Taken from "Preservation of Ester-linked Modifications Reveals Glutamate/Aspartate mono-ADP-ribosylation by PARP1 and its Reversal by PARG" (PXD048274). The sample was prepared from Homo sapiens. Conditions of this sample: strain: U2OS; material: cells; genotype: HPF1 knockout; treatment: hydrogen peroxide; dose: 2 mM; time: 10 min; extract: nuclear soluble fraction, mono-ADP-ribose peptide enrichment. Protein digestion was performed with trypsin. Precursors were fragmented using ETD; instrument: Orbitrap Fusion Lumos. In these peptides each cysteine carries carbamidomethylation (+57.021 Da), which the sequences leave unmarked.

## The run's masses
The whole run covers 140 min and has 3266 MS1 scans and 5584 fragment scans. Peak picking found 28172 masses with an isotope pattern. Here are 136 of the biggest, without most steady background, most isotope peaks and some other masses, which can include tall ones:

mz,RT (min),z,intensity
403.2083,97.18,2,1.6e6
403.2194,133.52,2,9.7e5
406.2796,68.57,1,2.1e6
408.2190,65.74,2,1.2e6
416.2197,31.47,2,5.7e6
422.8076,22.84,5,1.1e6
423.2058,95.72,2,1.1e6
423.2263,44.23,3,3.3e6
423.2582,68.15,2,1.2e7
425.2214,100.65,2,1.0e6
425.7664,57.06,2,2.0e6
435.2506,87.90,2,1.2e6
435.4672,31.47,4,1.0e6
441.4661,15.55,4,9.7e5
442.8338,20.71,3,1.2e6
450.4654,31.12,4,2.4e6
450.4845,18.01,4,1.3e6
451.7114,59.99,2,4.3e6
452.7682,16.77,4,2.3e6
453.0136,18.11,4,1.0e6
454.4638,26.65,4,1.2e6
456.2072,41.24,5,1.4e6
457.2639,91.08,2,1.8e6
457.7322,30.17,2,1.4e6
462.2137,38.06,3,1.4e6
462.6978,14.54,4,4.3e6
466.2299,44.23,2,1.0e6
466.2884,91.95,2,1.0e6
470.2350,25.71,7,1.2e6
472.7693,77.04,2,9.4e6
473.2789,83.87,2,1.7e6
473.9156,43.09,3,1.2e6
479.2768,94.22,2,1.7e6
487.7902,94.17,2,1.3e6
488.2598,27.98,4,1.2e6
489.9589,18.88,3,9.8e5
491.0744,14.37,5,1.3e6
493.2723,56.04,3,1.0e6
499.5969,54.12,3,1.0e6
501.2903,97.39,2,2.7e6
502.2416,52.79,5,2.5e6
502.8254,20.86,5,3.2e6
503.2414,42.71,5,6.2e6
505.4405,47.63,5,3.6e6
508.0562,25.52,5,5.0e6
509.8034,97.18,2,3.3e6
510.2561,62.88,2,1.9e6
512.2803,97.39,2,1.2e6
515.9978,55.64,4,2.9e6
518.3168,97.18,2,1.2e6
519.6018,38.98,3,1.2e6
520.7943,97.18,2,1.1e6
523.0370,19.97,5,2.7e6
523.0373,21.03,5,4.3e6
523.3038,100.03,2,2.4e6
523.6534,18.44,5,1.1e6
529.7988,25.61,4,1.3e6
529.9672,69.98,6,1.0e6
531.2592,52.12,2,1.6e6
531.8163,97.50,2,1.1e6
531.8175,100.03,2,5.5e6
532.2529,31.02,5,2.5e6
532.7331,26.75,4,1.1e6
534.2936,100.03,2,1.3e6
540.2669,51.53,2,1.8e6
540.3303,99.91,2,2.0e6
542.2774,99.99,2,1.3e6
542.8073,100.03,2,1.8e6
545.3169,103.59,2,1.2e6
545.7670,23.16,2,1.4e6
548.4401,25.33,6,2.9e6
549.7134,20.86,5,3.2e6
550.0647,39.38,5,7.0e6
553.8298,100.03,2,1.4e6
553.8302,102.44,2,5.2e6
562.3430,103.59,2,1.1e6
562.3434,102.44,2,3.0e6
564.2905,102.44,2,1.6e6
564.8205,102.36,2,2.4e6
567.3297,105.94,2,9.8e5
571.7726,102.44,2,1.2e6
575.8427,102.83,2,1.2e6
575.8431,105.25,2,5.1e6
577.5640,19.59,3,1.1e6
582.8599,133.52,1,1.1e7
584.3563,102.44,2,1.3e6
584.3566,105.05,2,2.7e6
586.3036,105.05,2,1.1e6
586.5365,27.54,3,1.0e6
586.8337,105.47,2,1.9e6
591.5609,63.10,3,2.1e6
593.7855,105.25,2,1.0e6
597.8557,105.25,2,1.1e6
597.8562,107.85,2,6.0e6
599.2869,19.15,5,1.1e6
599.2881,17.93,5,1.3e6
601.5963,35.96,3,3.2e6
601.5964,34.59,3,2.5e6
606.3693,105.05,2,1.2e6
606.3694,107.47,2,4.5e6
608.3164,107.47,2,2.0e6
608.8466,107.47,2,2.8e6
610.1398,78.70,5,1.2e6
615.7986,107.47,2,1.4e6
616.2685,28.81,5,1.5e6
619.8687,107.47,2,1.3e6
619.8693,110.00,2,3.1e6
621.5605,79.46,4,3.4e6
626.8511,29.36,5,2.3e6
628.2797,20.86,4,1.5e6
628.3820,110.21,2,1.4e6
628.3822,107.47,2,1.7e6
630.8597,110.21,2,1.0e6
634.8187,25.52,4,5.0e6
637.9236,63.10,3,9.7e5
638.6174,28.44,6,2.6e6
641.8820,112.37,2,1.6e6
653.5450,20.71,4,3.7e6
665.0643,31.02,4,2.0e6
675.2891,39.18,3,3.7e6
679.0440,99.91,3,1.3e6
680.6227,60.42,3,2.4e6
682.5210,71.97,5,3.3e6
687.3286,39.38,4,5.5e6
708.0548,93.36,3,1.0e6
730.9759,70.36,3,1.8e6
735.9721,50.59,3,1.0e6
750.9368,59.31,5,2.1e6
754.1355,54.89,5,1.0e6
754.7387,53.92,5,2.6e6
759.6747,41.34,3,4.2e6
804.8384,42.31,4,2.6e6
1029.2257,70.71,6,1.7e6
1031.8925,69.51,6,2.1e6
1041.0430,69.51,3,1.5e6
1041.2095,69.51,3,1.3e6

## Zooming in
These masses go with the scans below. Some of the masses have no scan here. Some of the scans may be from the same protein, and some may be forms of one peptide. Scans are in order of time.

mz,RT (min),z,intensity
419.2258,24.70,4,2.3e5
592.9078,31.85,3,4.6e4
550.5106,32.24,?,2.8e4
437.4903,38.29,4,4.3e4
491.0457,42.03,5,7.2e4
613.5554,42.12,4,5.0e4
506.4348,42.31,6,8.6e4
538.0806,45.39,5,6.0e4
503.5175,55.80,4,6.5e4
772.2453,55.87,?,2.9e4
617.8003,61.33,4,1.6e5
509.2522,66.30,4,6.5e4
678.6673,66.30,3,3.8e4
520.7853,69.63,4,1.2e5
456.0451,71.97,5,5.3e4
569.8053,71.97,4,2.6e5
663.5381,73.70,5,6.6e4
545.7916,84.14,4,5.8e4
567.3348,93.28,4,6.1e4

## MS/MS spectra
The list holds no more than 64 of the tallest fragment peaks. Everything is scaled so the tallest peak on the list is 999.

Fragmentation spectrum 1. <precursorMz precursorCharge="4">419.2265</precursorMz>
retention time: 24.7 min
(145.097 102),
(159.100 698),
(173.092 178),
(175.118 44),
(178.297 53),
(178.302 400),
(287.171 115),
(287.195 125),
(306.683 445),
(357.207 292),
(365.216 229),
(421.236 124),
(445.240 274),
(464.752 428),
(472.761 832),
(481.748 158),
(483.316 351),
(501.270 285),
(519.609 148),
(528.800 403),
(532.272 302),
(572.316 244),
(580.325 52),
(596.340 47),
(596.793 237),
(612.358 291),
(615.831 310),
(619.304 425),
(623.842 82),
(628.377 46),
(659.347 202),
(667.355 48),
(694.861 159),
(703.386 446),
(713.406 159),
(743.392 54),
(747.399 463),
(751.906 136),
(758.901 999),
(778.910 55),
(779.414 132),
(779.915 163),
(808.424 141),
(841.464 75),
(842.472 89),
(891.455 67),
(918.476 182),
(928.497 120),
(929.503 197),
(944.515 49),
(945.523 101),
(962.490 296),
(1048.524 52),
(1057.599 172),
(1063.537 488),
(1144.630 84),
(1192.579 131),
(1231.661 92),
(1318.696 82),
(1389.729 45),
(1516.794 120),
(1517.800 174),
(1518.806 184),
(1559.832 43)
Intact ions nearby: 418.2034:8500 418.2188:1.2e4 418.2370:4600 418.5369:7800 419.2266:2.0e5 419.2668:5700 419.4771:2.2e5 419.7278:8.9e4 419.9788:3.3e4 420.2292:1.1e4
Shortlist:
#1 TAPASSSKSQTEVPKR (firm)
From: Proliferation marker protein Ki-67 (MKI67, P46013)
Matched peaks: 758.901 c15²⁺, 159.100 z1, 1063.537 c11, 747.399 c8, 306.683 z5²⁺, 464.752 z8²⁺, 619.304 c7, 528.800 z9²⁺, 483.316 z4, 615.831 z11²⁺, 532.272 c6, 962.490 c10, 357.207 z6²⁺, 612.358 z5, 445.240 c5, 572.316 z10²⁺, 596.793 c12²⁺, 659.347 z12²⁺, 929.503 z8+H, 1518.806 c15 13C2, 1517.800 c15 13C, 1057.599 z9+H, 713.406 z6, 694.861 c14²⁺, 481.748 c10²⁺, 519.609 z15³⁺, 1192.579 c12, 287.195 z2, 421.236 z7²⁺, 928.497 z8, 1516.794 c15, 287.171 c3, 1231.661 z11+H, 842.472 z7+H, 1144.630 z10+H, 1318.696 z12+H, 841.464 z7, 778.910 z15²⁺, 743.392 z14²⁺, 944.515 y8, 628.377 y5, 1389.729 z13+H, 175.118 y1

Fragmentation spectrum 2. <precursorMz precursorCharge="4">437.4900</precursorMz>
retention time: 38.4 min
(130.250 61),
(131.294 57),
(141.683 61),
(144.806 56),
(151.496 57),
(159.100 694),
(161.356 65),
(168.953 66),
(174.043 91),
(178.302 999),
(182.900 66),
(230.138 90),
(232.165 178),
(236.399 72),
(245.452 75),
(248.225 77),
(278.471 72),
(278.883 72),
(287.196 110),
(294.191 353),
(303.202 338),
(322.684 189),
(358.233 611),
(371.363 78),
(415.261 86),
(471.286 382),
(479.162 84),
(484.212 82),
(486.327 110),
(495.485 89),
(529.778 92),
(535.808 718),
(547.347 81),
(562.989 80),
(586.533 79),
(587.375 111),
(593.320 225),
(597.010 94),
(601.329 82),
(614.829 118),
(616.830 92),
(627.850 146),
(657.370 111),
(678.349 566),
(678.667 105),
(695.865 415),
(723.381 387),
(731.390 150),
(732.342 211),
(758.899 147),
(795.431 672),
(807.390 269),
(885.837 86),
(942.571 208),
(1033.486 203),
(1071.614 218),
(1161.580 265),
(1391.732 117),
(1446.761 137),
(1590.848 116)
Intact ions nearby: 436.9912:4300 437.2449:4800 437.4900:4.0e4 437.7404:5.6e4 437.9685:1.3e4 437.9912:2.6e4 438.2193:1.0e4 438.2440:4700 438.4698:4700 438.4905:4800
Shortlist:
#1 TLAM[Oxidation]LDEEPKTKKAR (firm)
From: Replication factor C subunit 1 (RFC1, P35251)
Matched peaks: 535.808 z9²⁺, 159.100 z1, 795.431 c14²⁺, 358.233 z3, 678.349 c6, 695.865 c12²⁺, 723.381 z12²⁺, 471.286 z8²⁺, 294.191 z5²⁺, 303.202 c3, 807.390 c7, 1161.580 c10, 593.320 z10²⁺, 1071.614 z9+H, 942.571 z8+H, 1033.486 c9, 232.165 c2, 758.899 z13²⁺, 1446.761 z12+H, 587.375 z5, 486.327 z4, 230.138 z2

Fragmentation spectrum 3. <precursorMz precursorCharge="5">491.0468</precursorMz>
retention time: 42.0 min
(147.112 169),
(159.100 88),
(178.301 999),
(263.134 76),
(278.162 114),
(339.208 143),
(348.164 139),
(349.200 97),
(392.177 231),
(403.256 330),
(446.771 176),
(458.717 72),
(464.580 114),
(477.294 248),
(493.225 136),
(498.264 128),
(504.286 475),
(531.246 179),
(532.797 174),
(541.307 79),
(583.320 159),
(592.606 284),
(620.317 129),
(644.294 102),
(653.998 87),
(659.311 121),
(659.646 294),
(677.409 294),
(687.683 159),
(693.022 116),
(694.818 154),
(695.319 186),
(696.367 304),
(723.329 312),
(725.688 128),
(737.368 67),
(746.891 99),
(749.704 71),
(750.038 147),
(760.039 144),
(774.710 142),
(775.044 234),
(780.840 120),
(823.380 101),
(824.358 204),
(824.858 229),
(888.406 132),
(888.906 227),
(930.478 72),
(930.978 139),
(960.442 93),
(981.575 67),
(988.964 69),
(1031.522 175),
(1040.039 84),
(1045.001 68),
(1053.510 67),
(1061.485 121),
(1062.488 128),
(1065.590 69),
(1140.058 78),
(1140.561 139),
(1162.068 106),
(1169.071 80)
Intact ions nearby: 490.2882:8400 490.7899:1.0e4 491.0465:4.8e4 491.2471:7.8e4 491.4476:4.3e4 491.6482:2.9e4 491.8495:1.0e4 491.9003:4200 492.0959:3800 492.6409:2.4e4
Shortlist:
#1 TSGETTQTHTEPTGDSKSIKAFK (firm)
From: Proliferation marker protein Ki-67 (MKI67, P46013)
Matched peaks: 504.286 z9²⁺, 403.256 z7²⁺, 723.329 c14²⁺, 696.367 z13²⁺, 677.409 z6, 592.606 c17³⁺, 477.294 z4, 775.044 c22³⁺ 13C, 392.177 c4, 824.858 c16²⁺ 13C, 888.906 c17²⁺ 13C, 824.358 c16²⁺, 695.319 c13²⁺ 13C, 531.246 c10²⁺, 446.771 z8²⁺, 532.797 z10²⁺, 147.112 y1, 687.683 z19³⁺, 583.320 z11²⁺, 694.818 c13²⁺, 750.038 z21³⁺ 13C, 339.208 z6²⁺, 774.710 c22³⁺, 493.225 c5, 888.406 c17²⁺, 620.317 z17³⁺, 1062.488 c10 13C, 725.688 c21³⁺, 498.264 z14³⁺, 659.311 c19³⁺, 1061.485 c10, 780.840 c15²⁺, 464.580 z13³⁺, 278.162 z2, 644.294 c12²⁺, 823.380 c8, 746.891 z14²⁺, 349.200 z3, 960.442 c9, 653.998 z18³⁺, 263.134 c3, 749.704 z21³⁺, 1065.590 z10+H

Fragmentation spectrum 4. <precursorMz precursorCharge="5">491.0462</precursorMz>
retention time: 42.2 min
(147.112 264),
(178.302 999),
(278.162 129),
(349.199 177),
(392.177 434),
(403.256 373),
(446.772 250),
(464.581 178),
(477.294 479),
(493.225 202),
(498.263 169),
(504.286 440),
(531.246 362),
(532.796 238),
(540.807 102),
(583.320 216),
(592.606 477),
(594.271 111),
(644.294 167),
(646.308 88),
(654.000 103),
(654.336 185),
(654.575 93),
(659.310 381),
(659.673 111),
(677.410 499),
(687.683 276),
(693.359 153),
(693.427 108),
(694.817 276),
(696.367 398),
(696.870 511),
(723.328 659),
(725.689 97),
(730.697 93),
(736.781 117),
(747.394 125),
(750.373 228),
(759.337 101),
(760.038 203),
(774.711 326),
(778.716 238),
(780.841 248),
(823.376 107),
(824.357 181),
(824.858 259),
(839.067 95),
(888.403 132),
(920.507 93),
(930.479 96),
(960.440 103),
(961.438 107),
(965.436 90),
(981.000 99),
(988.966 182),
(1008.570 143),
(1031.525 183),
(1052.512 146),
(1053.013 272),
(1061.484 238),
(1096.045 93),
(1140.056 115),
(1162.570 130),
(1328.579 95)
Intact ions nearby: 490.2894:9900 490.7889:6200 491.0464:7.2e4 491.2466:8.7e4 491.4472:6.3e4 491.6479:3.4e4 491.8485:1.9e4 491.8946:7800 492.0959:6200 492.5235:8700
The same precursor as scan 3 and at about the same time. Shared peaks include that scan's z9²⁺, z10²⁺, z11²⁺, z13²⁺, z13³⁺, z14³⁺, z18³⁺ and z19³⁺.
Shortlist:
#1 TSGETTQTHTEPTGDSKSIKAFK (firm)
From: Proliferation marker protein Ki-67 (MKI67, P46013)
Matched peaks: 723.328 c14²⁺, 696.870 z13²⁺ 13C, 677.410 z6, 477.294 z4, 592.606 c17³⁺, 504.286 z9²⁺, 392.177 c4, 696.367 z13²⁺, 659.310 c19³⁺, 403.256 z7²⁺, 531.246 c10²⁺, 774.711 c22³⁺, 694.817 c13²⁺, 687.683 z19³⁺, 1053.013 c20²⁺ 13C, 147.112 y1, 824.858 c16²⁺ 13C, 446.772 z8²⁺, 780.841 c15²⁺, 1061.484 c10, 532.796 z10²⁺, 778.716 z22³⁺, 583.320 z11²⁺, 493.225 c5, 654.336 z18³⁺ 13C, 824.357 c16²⁺, 464.581 z13³⁺, 349.199 z3, 498.263 z14³⁺, 644.294 c12²⁺, 1052.512 c20²⁺, 1008.570 z9+H, 888.403 c17²⁺, 278.162 z2, 594.271 c6, 693.427 y6, 961.438 c9 13C, 823.376 c8, 654.000 z18³⁺, 960.440 c9, 725.689 c21³⁺, 730.697 z20³⁺

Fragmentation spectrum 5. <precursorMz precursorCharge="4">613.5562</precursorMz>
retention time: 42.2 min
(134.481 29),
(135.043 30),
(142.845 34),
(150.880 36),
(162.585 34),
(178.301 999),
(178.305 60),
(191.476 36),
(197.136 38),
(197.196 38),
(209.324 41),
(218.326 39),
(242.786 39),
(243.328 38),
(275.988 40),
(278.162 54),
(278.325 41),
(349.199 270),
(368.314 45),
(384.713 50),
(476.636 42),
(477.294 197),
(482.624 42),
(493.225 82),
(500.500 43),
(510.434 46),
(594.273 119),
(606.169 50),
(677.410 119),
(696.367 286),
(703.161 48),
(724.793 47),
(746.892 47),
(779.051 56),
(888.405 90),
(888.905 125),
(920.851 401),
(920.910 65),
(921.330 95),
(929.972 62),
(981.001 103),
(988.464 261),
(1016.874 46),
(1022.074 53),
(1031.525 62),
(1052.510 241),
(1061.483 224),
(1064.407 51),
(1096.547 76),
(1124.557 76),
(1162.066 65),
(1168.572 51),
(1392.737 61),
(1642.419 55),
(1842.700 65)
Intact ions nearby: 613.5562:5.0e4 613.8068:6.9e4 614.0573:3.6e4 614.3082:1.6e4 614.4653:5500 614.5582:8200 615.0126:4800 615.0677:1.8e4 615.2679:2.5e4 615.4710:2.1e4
The same neutral mass as scan 4, in a different charge state and at about the same time. Shared peaks include scan 4's c10, c17²⁺, c20²⁺, z2, z3, z4, z6 and z13²⁺.
Shortlist:
#1 TSGETTQTHTEPTGDSKSIKAFK (good)
From: Proliferation marker protein Ki-67 (MKI67, P46013)
Matched peaks: 696.367 z13²⁺, 349.199 z3, 988.464 c19²⁺, 1052.510 c20²⁺, 1061.483 c10, 477.294 z4, 888.905 c17²⁺ 13C, 594.273 c6, 677.410 z6, 888.405 c17²⁺, 493.225 c5, 929.972 z17²⁺, 1392.737 z13+H, 278.162 z2, 746.892 z14²⁺

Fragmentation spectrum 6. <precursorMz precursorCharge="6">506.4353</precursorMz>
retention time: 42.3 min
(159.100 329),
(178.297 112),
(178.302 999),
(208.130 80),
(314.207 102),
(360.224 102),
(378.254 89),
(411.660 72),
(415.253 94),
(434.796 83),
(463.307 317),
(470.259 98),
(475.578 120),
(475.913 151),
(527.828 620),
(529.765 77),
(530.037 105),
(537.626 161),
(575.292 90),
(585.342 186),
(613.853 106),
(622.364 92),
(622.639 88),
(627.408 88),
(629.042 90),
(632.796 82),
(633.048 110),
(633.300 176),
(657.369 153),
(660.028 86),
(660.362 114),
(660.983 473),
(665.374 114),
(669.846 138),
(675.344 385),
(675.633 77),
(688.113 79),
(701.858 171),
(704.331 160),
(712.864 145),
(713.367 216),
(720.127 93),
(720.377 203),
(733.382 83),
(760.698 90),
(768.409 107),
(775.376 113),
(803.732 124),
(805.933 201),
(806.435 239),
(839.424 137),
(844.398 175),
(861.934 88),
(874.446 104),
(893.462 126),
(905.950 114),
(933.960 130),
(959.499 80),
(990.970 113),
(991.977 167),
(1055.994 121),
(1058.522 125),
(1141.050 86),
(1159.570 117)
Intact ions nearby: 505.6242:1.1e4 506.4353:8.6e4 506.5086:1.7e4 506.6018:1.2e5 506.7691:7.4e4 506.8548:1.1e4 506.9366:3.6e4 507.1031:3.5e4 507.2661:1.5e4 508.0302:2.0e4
Shortlist:
#1 LTQTSGQSTHTHKEPASGDEGIKVLKQR (firm)
From: Proliferation marker protein Ki-67 (MKI67, P46013)
Matched peaks: 527.828 z9²⁺, 660.983 c19³⁺, 159.100 z1, 463.307 z8²⁺, 806.435 z15²⁺ 13C, 713.367 c13²⁺ 13C, 805.933 z15²⁺, 585.342 z10²⁺, 537.626 z15³⁺, 657.369 z12²⁺, 475.913 c13³⁺ 13C, 712.864 c13²⁺, 1058.522 c10, 475.578 c13³⁺, 1159.570 c11, 990.970 c19²⁺, 613.853 z11²⁺, 360.224 c3, 314.207 z5²⁺, 415.253 z3, 760.698 c22³⁺, 378.254 z6²⁺, 627.408 z5, 622.639 c18³⁺, 733.382 c7, 434.796 z7²⁺, 208.130 z3²⁺, 959.499 c27³⁺, 529.765 c10²⁺

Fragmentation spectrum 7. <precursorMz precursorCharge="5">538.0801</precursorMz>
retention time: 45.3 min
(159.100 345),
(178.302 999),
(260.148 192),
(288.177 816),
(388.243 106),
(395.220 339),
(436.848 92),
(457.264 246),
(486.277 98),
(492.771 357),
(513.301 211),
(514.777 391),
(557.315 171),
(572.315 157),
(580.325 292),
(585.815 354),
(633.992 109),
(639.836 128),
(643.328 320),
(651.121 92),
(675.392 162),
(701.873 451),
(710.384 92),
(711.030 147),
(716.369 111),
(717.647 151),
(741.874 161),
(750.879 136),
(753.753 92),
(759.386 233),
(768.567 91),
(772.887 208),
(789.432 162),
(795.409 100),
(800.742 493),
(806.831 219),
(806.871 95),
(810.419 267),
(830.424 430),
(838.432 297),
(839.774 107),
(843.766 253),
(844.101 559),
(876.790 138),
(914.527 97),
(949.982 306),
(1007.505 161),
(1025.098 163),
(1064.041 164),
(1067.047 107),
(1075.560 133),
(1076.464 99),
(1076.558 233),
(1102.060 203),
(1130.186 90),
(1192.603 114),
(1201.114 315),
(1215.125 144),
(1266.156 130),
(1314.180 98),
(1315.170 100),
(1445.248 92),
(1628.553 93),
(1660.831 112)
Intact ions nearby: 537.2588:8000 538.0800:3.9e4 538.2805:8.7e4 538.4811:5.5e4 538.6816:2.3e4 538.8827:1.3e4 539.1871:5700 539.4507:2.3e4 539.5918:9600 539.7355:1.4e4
Shortlist:
#1 NRTPAKVEDAADSATKPENLSSKTR (firm)
From: Proliferation marker protein Ki-67 (MKI67, P46013)
Matched peaks: 288.177 c2, 844.101 c24³⁺ 13C, 800.742 z23³⁺, 701.873 z13²⁺, 830.424 z16²⁺, 514.777 c9²⁺, 585.815 c11²⁺, 159.100 z1, 395.220 z7²⁺, 643.328 c12²⁺, 949.982 c18²⁺, 843.766 c24³⁺, 457.264 c8²⁺, 759.386 z14²⁺, 772.887 c15²⁺, 260.148 z2, 557.315 c5, 675.392 z6, 789.432 z7, 572.315 z10²⁺, 711.030 z20³⁺, 388.243 z3, 486.277 c4

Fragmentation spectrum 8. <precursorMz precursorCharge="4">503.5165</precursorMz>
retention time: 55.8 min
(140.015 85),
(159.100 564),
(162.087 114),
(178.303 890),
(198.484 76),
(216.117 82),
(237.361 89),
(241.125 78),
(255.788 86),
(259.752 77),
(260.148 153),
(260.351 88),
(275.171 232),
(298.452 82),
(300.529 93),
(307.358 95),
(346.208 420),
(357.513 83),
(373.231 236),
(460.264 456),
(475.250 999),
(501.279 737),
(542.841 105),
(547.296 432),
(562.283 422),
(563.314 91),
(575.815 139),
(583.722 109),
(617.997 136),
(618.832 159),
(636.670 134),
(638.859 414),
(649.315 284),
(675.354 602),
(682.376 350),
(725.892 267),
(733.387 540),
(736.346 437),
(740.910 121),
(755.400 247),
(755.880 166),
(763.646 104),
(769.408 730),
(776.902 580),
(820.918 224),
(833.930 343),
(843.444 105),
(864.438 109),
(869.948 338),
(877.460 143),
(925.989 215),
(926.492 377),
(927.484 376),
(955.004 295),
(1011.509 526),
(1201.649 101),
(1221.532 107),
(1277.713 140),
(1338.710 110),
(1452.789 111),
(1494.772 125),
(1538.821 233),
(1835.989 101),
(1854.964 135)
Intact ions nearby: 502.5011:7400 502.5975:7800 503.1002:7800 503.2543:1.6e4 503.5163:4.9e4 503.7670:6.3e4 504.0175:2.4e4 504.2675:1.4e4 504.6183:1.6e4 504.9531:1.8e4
Shortlist:
#1 SGLAESSSKFKPTQSSLTR (firm)
From: Zinc finger protein 638 (ZNF638, Q14966)
Matched peaks: 475.250 c5, 501.279 z9²⁺, 769.408 z14²⁺, 675.354 z6, 776.902 c15²⁺, 159.100 z1, 733.387 c14²⁺, 1011.509 c10, 460.264 z4, 736.346 c8, 547.296 z5, 562.283 c6, 346.208 c4, 638.859 z11²⁺, 926.492 z17²⁺ 13C, 927.484 c18²⁺, 682.376 z12²⁺, 833.930 z15²⁺, 649.315 c7, 725.892 z13²⁺, 373.231 z3, 1538.821 z14+H, 275.171 c3, 925.989 z17²⁺, 618.832 c12²⁺, 260.148 z2, 1277.713 z11+H, 636.670 z18³⁺, 162.087 c2, 864.438 c9, 563.314 y5

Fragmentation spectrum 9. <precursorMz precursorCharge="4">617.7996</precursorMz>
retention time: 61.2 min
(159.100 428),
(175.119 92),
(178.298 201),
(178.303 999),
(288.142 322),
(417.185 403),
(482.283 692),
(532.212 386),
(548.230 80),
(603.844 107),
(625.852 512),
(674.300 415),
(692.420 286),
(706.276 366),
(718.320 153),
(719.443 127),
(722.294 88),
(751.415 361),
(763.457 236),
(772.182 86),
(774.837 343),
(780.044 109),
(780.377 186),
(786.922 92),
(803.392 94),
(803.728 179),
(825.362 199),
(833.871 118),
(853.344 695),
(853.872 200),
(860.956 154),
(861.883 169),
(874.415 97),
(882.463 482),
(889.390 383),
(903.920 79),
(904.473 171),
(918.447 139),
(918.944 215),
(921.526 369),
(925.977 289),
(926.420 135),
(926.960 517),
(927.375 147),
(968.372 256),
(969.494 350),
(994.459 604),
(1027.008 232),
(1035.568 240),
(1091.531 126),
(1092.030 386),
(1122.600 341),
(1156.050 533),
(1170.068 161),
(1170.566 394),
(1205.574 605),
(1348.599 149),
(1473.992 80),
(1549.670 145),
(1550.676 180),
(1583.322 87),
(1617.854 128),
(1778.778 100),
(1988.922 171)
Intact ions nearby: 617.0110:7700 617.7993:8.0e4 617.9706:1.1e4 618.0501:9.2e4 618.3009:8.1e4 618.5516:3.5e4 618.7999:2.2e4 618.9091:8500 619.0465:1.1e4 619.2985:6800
Shortlist:
#1 NRPPLPAGTNSKGPPDFSSDEER (firm)
From: Lamina-associated polypeptide 2, isoform alpha (TMPO, P42166)
Matched peaks: 853.344 z7, 482.283 c4, 994.459 z19²⁺, 1156.050 c22²⁺, 625.852 c12²⁺, 882.463 c17²⁺, 159.100 z1, 674.300 z12²⁺, 417.185 z3, 532.212 z4, 889.390 z17²⁺, 921.526 c9, 706.276 z6, 751.415 c15²⁺, 969.494 c19²⁺, 774.837 z14²⁺, 1122.600 c11, 288.142 z2, 925.977 c18²⁺, 692.420 c6, 968.372 z8, 1035.568 c10, 763.457 c7, 1027.008 c20²⁺, 853.872 z16²⁺, 825.362 z15²⁺, 780.377 z22³⁺ 13C, 1550.676 z14+H 13C, 1988.922 z19+H, 1348.599 z12+H, 1549.670 z14+H, 1091.531 c21²⁺, 780.044 z22³⁺, 1778.778 z17+H, 175.119 y1, 722.294 y6, 548.230 y4

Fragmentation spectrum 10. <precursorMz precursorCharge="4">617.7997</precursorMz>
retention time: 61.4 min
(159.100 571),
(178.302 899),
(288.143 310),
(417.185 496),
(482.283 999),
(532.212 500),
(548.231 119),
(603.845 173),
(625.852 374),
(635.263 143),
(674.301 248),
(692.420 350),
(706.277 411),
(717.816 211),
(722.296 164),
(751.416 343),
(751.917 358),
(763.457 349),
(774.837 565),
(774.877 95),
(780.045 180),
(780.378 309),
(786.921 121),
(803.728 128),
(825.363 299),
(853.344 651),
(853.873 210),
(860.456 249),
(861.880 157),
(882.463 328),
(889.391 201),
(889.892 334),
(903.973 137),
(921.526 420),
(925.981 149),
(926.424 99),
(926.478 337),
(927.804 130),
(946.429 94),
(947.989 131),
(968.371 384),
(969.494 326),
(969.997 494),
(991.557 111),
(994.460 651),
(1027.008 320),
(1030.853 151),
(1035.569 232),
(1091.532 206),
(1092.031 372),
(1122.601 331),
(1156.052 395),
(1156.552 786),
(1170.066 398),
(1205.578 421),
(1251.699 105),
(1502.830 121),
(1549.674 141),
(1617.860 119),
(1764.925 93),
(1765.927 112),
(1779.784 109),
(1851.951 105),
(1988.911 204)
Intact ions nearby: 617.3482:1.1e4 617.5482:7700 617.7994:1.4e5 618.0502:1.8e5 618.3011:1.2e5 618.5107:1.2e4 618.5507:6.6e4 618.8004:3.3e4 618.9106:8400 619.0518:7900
Same precursor as scan 9 and at about the same time. Shared peaks include scan 9's z8, z12²⁺, z14²⁺, z15²⁺, z16²⁺, z17²⁺, z19²⁺ and z22³⁺.
Shortlist:
#1 NRPPLPAGTNSKGPPDFSSDEER (firm)
From: Lamina-associated polypeptide 2, isoform alpha (TMPO, P42166)
Matched peaks: 482.283 c4, 1156.552 c22²⁺ 13C, 853.344 z7, 994.460 z19²⁺, 159.100 z1, 774.837 z14²⁺, 532.212 z4, 417.185 z3, 969.997 c19²⁺ 13C, 921.526 c9, 706.277 z6, 1156.052 c22²⁺, 968.371 z8, 625.852 c12²⁺, 1092.031 c21²⁺ 13C, 751.917 c15²⁺ 13C, 692.420 c6, 763.457 c7, 751.416 c15²⁺, 889.892 z17²⁺ 13C, 1122.601 c11, 882.463 c17²⁺, 969.494 c19²⁺, 1027.008 c20²⁺, 288.143 z2, 780.378 z22³⁺ 13C, 825.363 z15²⁺, 674.301 z12²⁺, 1035.569 c10, 717.816 z13²⁺, 853.873 z16²⁺, 1091.532 c21²⁺, 1988.911 z19+H, 889.391 z17²⁺, 780.045 z22³⁺, 722.296 y6, 925.981 c18²⁺, 635.263 y5, 1549.674 z14+H, 548.231 y4

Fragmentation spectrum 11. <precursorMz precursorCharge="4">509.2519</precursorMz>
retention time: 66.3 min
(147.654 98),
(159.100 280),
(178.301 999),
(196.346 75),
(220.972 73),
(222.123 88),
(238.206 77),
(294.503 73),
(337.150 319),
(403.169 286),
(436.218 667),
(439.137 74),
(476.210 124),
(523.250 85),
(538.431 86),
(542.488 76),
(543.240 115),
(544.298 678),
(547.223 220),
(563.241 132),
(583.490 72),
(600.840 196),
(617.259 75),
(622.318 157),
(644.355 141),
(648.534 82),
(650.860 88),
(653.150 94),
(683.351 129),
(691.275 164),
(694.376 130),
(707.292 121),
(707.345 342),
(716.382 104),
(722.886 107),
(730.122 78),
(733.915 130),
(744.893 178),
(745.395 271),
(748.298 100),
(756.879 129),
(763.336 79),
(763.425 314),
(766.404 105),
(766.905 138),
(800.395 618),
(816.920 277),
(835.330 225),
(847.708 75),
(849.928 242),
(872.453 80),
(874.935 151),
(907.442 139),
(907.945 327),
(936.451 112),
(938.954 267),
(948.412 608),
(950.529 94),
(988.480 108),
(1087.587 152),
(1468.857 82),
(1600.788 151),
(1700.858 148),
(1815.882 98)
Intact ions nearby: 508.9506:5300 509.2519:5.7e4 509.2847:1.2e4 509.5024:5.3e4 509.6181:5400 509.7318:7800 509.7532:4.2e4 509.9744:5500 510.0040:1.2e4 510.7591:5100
Shortlist:
#1 FGDVSVKISHLSGSGSGDER (firm)
From: RNA-binding protein 15 (RBM15, Q96T37)
Matched peaks: 544.298 c10²⁺, 436.218 c4, 800.395 z16²⁺, 948.412 z10, 707.345 z14²⁺, 337.150 c3, 403.169 z3, 159.100 z1, 816.920 c17²⁺, 745.395 c15²⁺ 13C, 938.954 c19²⁺, 849.928 z17²⁺, 835.330 z9, 547.223 z5, 600.840 c11²⁺, 744.893 c15²⁺, 691.275 z7, 622.318 c6, 1087.587 c10, 1600.788 z16+H, 644.355 c12²⁺, 907.442 z18²⁺, 563.241 y5, 756.879 z15²⁺, 476.210 y4, 707.292 y7, 543.240 z11²⁺, 716.382 c14²⁺, 748.298 z8, 950.529 c9, 222.123 c2, 523.250 c5

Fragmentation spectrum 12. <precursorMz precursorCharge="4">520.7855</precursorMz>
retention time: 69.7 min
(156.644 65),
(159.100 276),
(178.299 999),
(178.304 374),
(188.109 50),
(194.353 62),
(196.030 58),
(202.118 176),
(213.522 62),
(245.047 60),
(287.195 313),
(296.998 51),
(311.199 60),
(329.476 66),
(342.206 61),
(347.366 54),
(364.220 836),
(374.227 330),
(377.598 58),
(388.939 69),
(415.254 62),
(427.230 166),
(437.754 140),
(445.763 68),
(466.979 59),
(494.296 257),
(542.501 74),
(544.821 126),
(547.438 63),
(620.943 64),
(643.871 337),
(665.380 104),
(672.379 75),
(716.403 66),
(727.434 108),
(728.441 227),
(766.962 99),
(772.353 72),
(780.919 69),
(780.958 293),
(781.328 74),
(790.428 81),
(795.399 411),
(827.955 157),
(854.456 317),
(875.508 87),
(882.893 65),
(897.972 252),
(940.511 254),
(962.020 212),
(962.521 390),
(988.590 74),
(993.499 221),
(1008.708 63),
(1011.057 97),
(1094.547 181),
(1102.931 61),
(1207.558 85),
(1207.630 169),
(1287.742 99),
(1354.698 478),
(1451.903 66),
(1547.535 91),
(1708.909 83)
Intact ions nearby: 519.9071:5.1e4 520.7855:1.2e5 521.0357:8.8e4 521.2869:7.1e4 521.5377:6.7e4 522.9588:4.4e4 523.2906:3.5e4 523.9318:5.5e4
Shortlist:
#1 SPQPDPVGTPTIFKPQSKR (firm)
From: Proliferation marker protein Ki-67 (MKI67, P46013)
Matched peaks: 364.220 z6²⁺, 1354.698 c13, 795.399 c8, 962.521 c18²⁺ 13C, 643.871 z11²⁺, 374.227 z3, 854.456 c16²⁺, 287.195 z2, 159.100 z1, 494.296 z8²⁺, 940.511 z17²⁺, 897.972 c17²⁺, 728.441 z6+H, 993.499 c10, 962.020 c18²⁺, 1094.547 c11, 202.118 c2, 1207.630 c12, 427.230 c4, 827.955 z15²⁺, 437.754 z7²⁺, 544.821 z9²⁺, 727.434 z6, 1287.742 z11+H, 875.508 z7+H, 790.428 c15²⁺, 672.379 z12²⁺, 988.590 z8+H

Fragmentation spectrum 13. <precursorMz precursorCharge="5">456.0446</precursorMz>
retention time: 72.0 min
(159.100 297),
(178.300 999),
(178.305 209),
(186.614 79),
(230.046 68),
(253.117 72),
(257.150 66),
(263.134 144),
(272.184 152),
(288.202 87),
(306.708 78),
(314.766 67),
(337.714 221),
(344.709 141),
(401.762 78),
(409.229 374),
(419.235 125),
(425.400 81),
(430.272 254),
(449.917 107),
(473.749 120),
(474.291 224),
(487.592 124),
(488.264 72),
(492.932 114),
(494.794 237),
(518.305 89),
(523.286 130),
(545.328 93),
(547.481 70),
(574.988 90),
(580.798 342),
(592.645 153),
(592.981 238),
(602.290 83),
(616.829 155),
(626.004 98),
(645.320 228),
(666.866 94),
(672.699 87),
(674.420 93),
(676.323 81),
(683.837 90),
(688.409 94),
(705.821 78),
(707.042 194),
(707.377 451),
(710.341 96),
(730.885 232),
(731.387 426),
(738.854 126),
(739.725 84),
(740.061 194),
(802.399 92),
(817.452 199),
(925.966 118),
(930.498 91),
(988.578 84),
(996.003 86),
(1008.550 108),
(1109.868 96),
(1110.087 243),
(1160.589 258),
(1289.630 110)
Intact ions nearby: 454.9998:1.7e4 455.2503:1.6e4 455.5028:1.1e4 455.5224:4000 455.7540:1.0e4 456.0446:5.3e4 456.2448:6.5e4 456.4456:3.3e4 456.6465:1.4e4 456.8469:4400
Shortlist:
#1 TSGRVAVEEVDEEGKFVRLR (firm)
From: Prelamin-A/C (LMNA, P02545)
Matched peaks: 707.377 c19³⁺ 13C, 409.229 c8²⁺, 580.798 c11²⁺, 159.100 z1, 1160.589 c11, 430.272 z7²⁺, 494.794 z8²⁺, 730.885 z12²⁺, 645.320 c12²⁺, 337.714 z5²⁺, 817.452 c8, 707.042 c19³⁺, 616.829 z10²⁺, 272.184 z2, 263.134 c3, 344.709 c7²⁺, 523.286 c10²⁺, 419.235 c4, 487.592 z12³⁺, 473.749 c9²⁺, 1289.630 c12, 688.409 c7, 674.420 z5, 802.399 c15²⁺, 518.305 c5, 288.202 y2, 988.578 z8, 401.762 z6²⁺

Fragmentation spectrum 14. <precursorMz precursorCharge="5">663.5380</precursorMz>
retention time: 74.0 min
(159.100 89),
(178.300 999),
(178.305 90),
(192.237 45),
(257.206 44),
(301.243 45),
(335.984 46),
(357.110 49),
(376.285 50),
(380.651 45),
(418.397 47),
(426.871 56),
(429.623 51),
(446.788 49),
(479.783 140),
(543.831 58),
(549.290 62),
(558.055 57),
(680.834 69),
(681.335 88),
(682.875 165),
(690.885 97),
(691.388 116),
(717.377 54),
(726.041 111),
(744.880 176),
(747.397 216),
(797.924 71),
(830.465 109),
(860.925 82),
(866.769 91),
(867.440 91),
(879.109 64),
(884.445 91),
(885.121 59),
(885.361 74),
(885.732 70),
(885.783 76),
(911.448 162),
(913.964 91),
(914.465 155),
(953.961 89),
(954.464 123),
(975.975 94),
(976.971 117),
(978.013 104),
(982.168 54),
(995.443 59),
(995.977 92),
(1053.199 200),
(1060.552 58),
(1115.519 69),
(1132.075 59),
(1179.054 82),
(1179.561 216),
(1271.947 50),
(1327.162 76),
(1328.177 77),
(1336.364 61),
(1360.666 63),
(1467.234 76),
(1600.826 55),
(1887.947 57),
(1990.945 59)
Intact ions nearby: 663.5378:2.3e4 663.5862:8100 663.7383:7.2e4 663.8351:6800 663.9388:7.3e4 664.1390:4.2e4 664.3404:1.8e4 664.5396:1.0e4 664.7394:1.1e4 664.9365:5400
Shortlist:
#1 TANAGPPRPSSSGYKMTTEDYKKLAPYNIR (good)
From: Zinc finger protein 185 (ZNF185, O15231)
Matched peaks: 1179.561 c22²⁺ 13C, 747.397 z12²⁺, 744.880 c15²⁺, 682.875 z11²⁺, 911.448 c18²⁺, 914.465 z15²⁺ 13C, 479.783 z8²⁺, 830.465 z7, 978.013 z16²⁺, 975.975 c19²⁺, 913.964 z15²⁺, 866.769 c24³⁺, 159.100 z1, 681.335 c14²⁺ 13C, 1179.054 c22²⁺, 860.925 c17²⁺, 797.924 z13²⁺, 680.834 c14²⁺, 1360.666 c14, 549.290 z4, 543.831 z9²⁺, 717.377 z6

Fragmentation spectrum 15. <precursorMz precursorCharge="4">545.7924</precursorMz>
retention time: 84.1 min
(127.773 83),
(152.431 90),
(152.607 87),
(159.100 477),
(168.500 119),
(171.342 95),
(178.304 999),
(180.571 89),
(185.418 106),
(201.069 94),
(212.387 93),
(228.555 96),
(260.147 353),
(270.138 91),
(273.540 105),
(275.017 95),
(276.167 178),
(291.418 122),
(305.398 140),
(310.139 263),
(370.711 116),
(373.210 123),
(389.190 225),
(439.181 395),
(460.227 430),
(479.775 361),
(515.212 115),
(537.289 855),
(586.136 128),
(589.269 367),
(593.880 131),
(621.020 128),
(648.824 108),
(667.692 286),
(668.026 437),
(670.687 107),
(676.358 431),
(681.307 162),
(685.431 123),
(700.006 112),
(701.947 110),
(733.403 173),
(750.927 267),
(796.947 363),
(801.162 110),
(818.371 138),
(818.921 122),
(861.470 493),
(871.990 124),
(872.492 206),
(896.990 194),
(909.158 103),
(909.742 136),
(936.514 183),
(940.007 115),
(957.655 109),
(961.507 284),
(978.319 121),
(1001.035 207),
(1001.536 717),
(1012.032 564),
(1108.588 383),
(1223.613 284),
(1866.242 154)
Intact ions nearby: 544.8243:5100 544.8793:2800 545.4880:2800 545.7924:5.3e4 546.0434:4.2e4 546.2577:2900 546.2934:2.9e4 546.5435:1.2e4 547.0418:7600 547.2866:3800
Shortlist:
#1 YEEEIKVLSDKLKEAETR (firm)
From: Tropomyosin alpha-1 chain (TPM1, P09493)
Matched peaks: 537.289 z9²⁺, 1012.032 c17²⁺, 861.470 c14²⁺, 159.100 z1, 668.026 z17³⁺ 13C, 676.358 c11²⁺, 460.227 z4, 439.181 c3, 1108.588 c9, 589.269 z5, 796.947 c13²⁺, 479.775 z8²⁺, 260.147 z2, 667.692 z17³⁺, 961.507 c16²⁺, 1223.613 c10, 750.927 z13²⁺, 310.139 c2, 389.190 z3, 1001.035 z17²⁺, 872.492 z15²⁺ 13C, 896.990 c15²⁺, 936.514 z16²⁺, 276.167 y2, 681.307 c5, 871.990 z15²⁺

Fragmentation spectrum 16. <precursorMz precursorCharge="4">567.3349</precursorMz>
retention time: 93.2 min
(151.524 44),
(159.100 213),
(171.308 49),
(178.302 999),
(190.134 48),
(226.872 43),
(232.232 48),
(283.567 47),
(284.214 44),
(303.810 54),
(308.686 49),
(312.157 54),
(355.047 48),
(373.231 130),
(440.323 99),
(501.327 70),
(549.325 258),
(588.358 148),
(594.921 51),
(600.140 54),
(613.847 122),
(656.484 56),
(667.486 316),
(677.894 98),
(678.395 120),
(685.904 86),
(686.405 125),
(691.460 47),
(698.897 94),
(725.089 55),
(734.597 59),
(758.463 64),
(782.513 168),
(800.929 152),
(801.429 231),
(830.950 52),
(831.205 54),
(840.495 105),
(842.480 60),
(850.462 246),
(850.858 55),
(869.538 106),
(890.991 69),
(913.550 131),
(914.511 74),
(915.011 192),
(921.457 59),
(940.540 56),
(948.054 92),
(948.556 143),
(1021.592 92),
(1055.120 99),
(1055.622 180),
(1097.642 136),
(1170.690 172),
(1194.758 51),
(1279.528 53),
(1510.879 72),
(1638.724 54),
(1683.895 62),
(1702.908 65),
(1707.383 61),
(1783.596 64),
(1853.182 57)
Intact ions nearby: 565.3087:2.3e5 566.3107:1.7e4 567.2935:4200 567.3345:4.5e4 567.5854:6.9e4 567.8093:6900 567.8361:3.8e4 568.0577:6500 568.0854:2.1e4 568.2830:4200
Shortlist:
#1 IPLVKVDMKEEPLAVSKLTR (firm)
From: Proliferation marker protein Ki-67 (MKI67, P46013)
Matched peaks: 667.486 c6, 549.325 z10²⁺, 850.462 z15²⁺, 801.429 z14²⁺ 13C, 159.100 z1, 1055.622 c19²⁺ 13C, 1170.690 c10, 782.513 c7, 800.929 z14²⁺, 588.358 z5, 948.556 c17²⁺ 13C, 1097.642 z10, 913.550 c8, 373.231 z3, 613.847 z11²⁺, 678.395 z12²⁺ 13C, 840.495 c15²⁺, 1055.120 c19²⁺, 440.323 c4, 677.894 z12²⁺, 698.897 c12²⁺, 948.054 c17²⁺, 914.511 z16²⁺, 501.327 z4, 758.463 z7

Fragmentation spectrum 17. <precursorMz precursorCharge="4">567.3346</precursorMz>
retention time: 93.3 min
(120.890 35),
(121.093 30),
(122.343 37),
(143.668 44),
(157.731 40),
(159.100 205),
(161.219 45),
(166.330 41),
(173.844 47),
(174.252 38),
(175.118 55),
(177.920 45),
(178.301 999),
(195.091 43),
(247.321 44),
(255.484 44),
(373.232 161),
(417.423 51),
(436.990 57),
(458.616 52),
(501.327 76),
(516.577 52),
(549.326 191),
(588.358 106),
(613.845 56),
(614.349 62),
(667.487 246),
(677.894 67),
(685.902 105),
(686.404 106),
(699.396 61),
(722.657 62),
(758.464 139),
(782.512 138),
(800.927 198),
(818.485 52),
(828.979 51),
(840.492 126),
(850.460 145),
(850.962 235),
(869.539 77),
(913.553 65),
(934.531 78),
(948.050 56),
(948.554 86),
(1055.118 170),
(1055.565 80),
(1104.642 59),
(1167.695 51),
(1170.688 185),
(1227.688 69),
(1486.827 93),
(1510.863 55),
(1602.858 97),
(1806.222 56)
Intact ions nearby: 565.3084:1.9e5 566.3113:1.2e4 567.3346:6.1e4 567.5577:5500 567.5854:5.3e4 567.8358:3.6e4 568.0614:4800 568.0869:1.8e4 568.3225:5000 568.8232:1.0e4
The same precursor as scan 16 and at about the same time. Recurring here: that scan's z4, z5, z7, z10²⁺, z11²⁺, z12²⁺, z14²⁺ and z15²⁺.
Shortlist:
#1 IPLVKVDMKEEPLAVSKLTR (firm)
From: Proliferation marker protein Ki-67 (MKI67, P46013)
Matched peaks: 667.487 c6, 850.962 z15²⁺ 13C, 159.100 z1, 800.927 z14²⁺, 549.326 z10²⁺, 1170.688 c10, 1055.118 c19²⁺, 373.232 z3, 850.460 z15²⁺, 758.464 z7, 782.512 c7, 840.492 c15²⁺, 588.358 z5, 1486.827 z13+H, 948.554 c17²⁺ 13C, 501.327 z4, 1227.688 z11+H, 677.894 z12²⁺, 913.553 c8, 614.349 z11²⁺ 13C, 948.050 c17²⁺, 613.845 z11²⁺, 175.118 y1

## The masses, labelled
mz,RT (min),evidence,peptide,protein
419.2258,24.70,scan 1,TAPASSSKSQTEVPKR,MKI67
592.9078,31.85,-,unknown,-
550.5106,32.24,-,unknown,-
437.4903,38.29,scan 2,TLAM[Oxidation]LDEEPKTKKAR,RFC1
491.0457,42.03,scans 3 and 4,TSGETTQTHTEPTGDSKSIKAFK,MKI67
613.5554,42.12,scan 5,TSGETTQTHTEPTGDSKSIKAFK,MKI67
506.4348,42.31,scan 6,LTQTSGQSTHTHKEPASGDEGIKVLKQR,MKI67
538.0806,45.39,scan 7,NRTPAKVEDAADSATKPENLSSKTR,MKI67
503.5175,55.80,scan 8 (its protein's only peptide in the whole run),SGLAESSSKFKPTQSSLTR,ZNF638 (rests on one peptide)
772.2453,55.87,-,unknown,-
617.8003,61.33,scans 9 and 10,NRPPLPAGTNSKGPPDFSSDEER,TMPO
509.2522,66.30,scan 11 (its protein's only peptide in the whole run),FGDVSVKISHLSGSGSGDER,RBM15 (rests on one peptide)
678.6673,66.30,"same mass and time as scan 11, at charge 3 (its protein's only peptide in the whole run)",FGDVSVKISHLSGSGSGDER,RBM15 (rests on one peptide)
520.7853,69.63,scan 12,SPQPDPVGTPTIFKPQSKR,MKI67
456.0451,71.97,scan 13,TSGRVAVEEVDEEGKFVRLR,LMNA
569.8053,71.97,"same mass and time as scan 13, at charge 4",TSGRVAVEEVDEEGKFVRLR,LMNA
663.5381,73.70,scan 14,TANAGPPRPSSSGYKMTTEDYKKLAPYNIR,ZNF185
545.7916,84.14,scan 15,YEEEIKVLSDKLKEAETR,TPM1
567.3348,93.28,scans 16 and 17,IPLVKVDMKEEPLAVSKLTR,MKI67

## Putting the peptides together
- Scans 1, 3, 4, 5, 6, 7, 12, 16 and 17: 6 peptides of Proliferation marker protein Ki-67 (MKI67, P46013). These scans cover residues 399-423, 601-616, 2223-2241, 2484-2526 and 2622-2649 of its 3256 residues.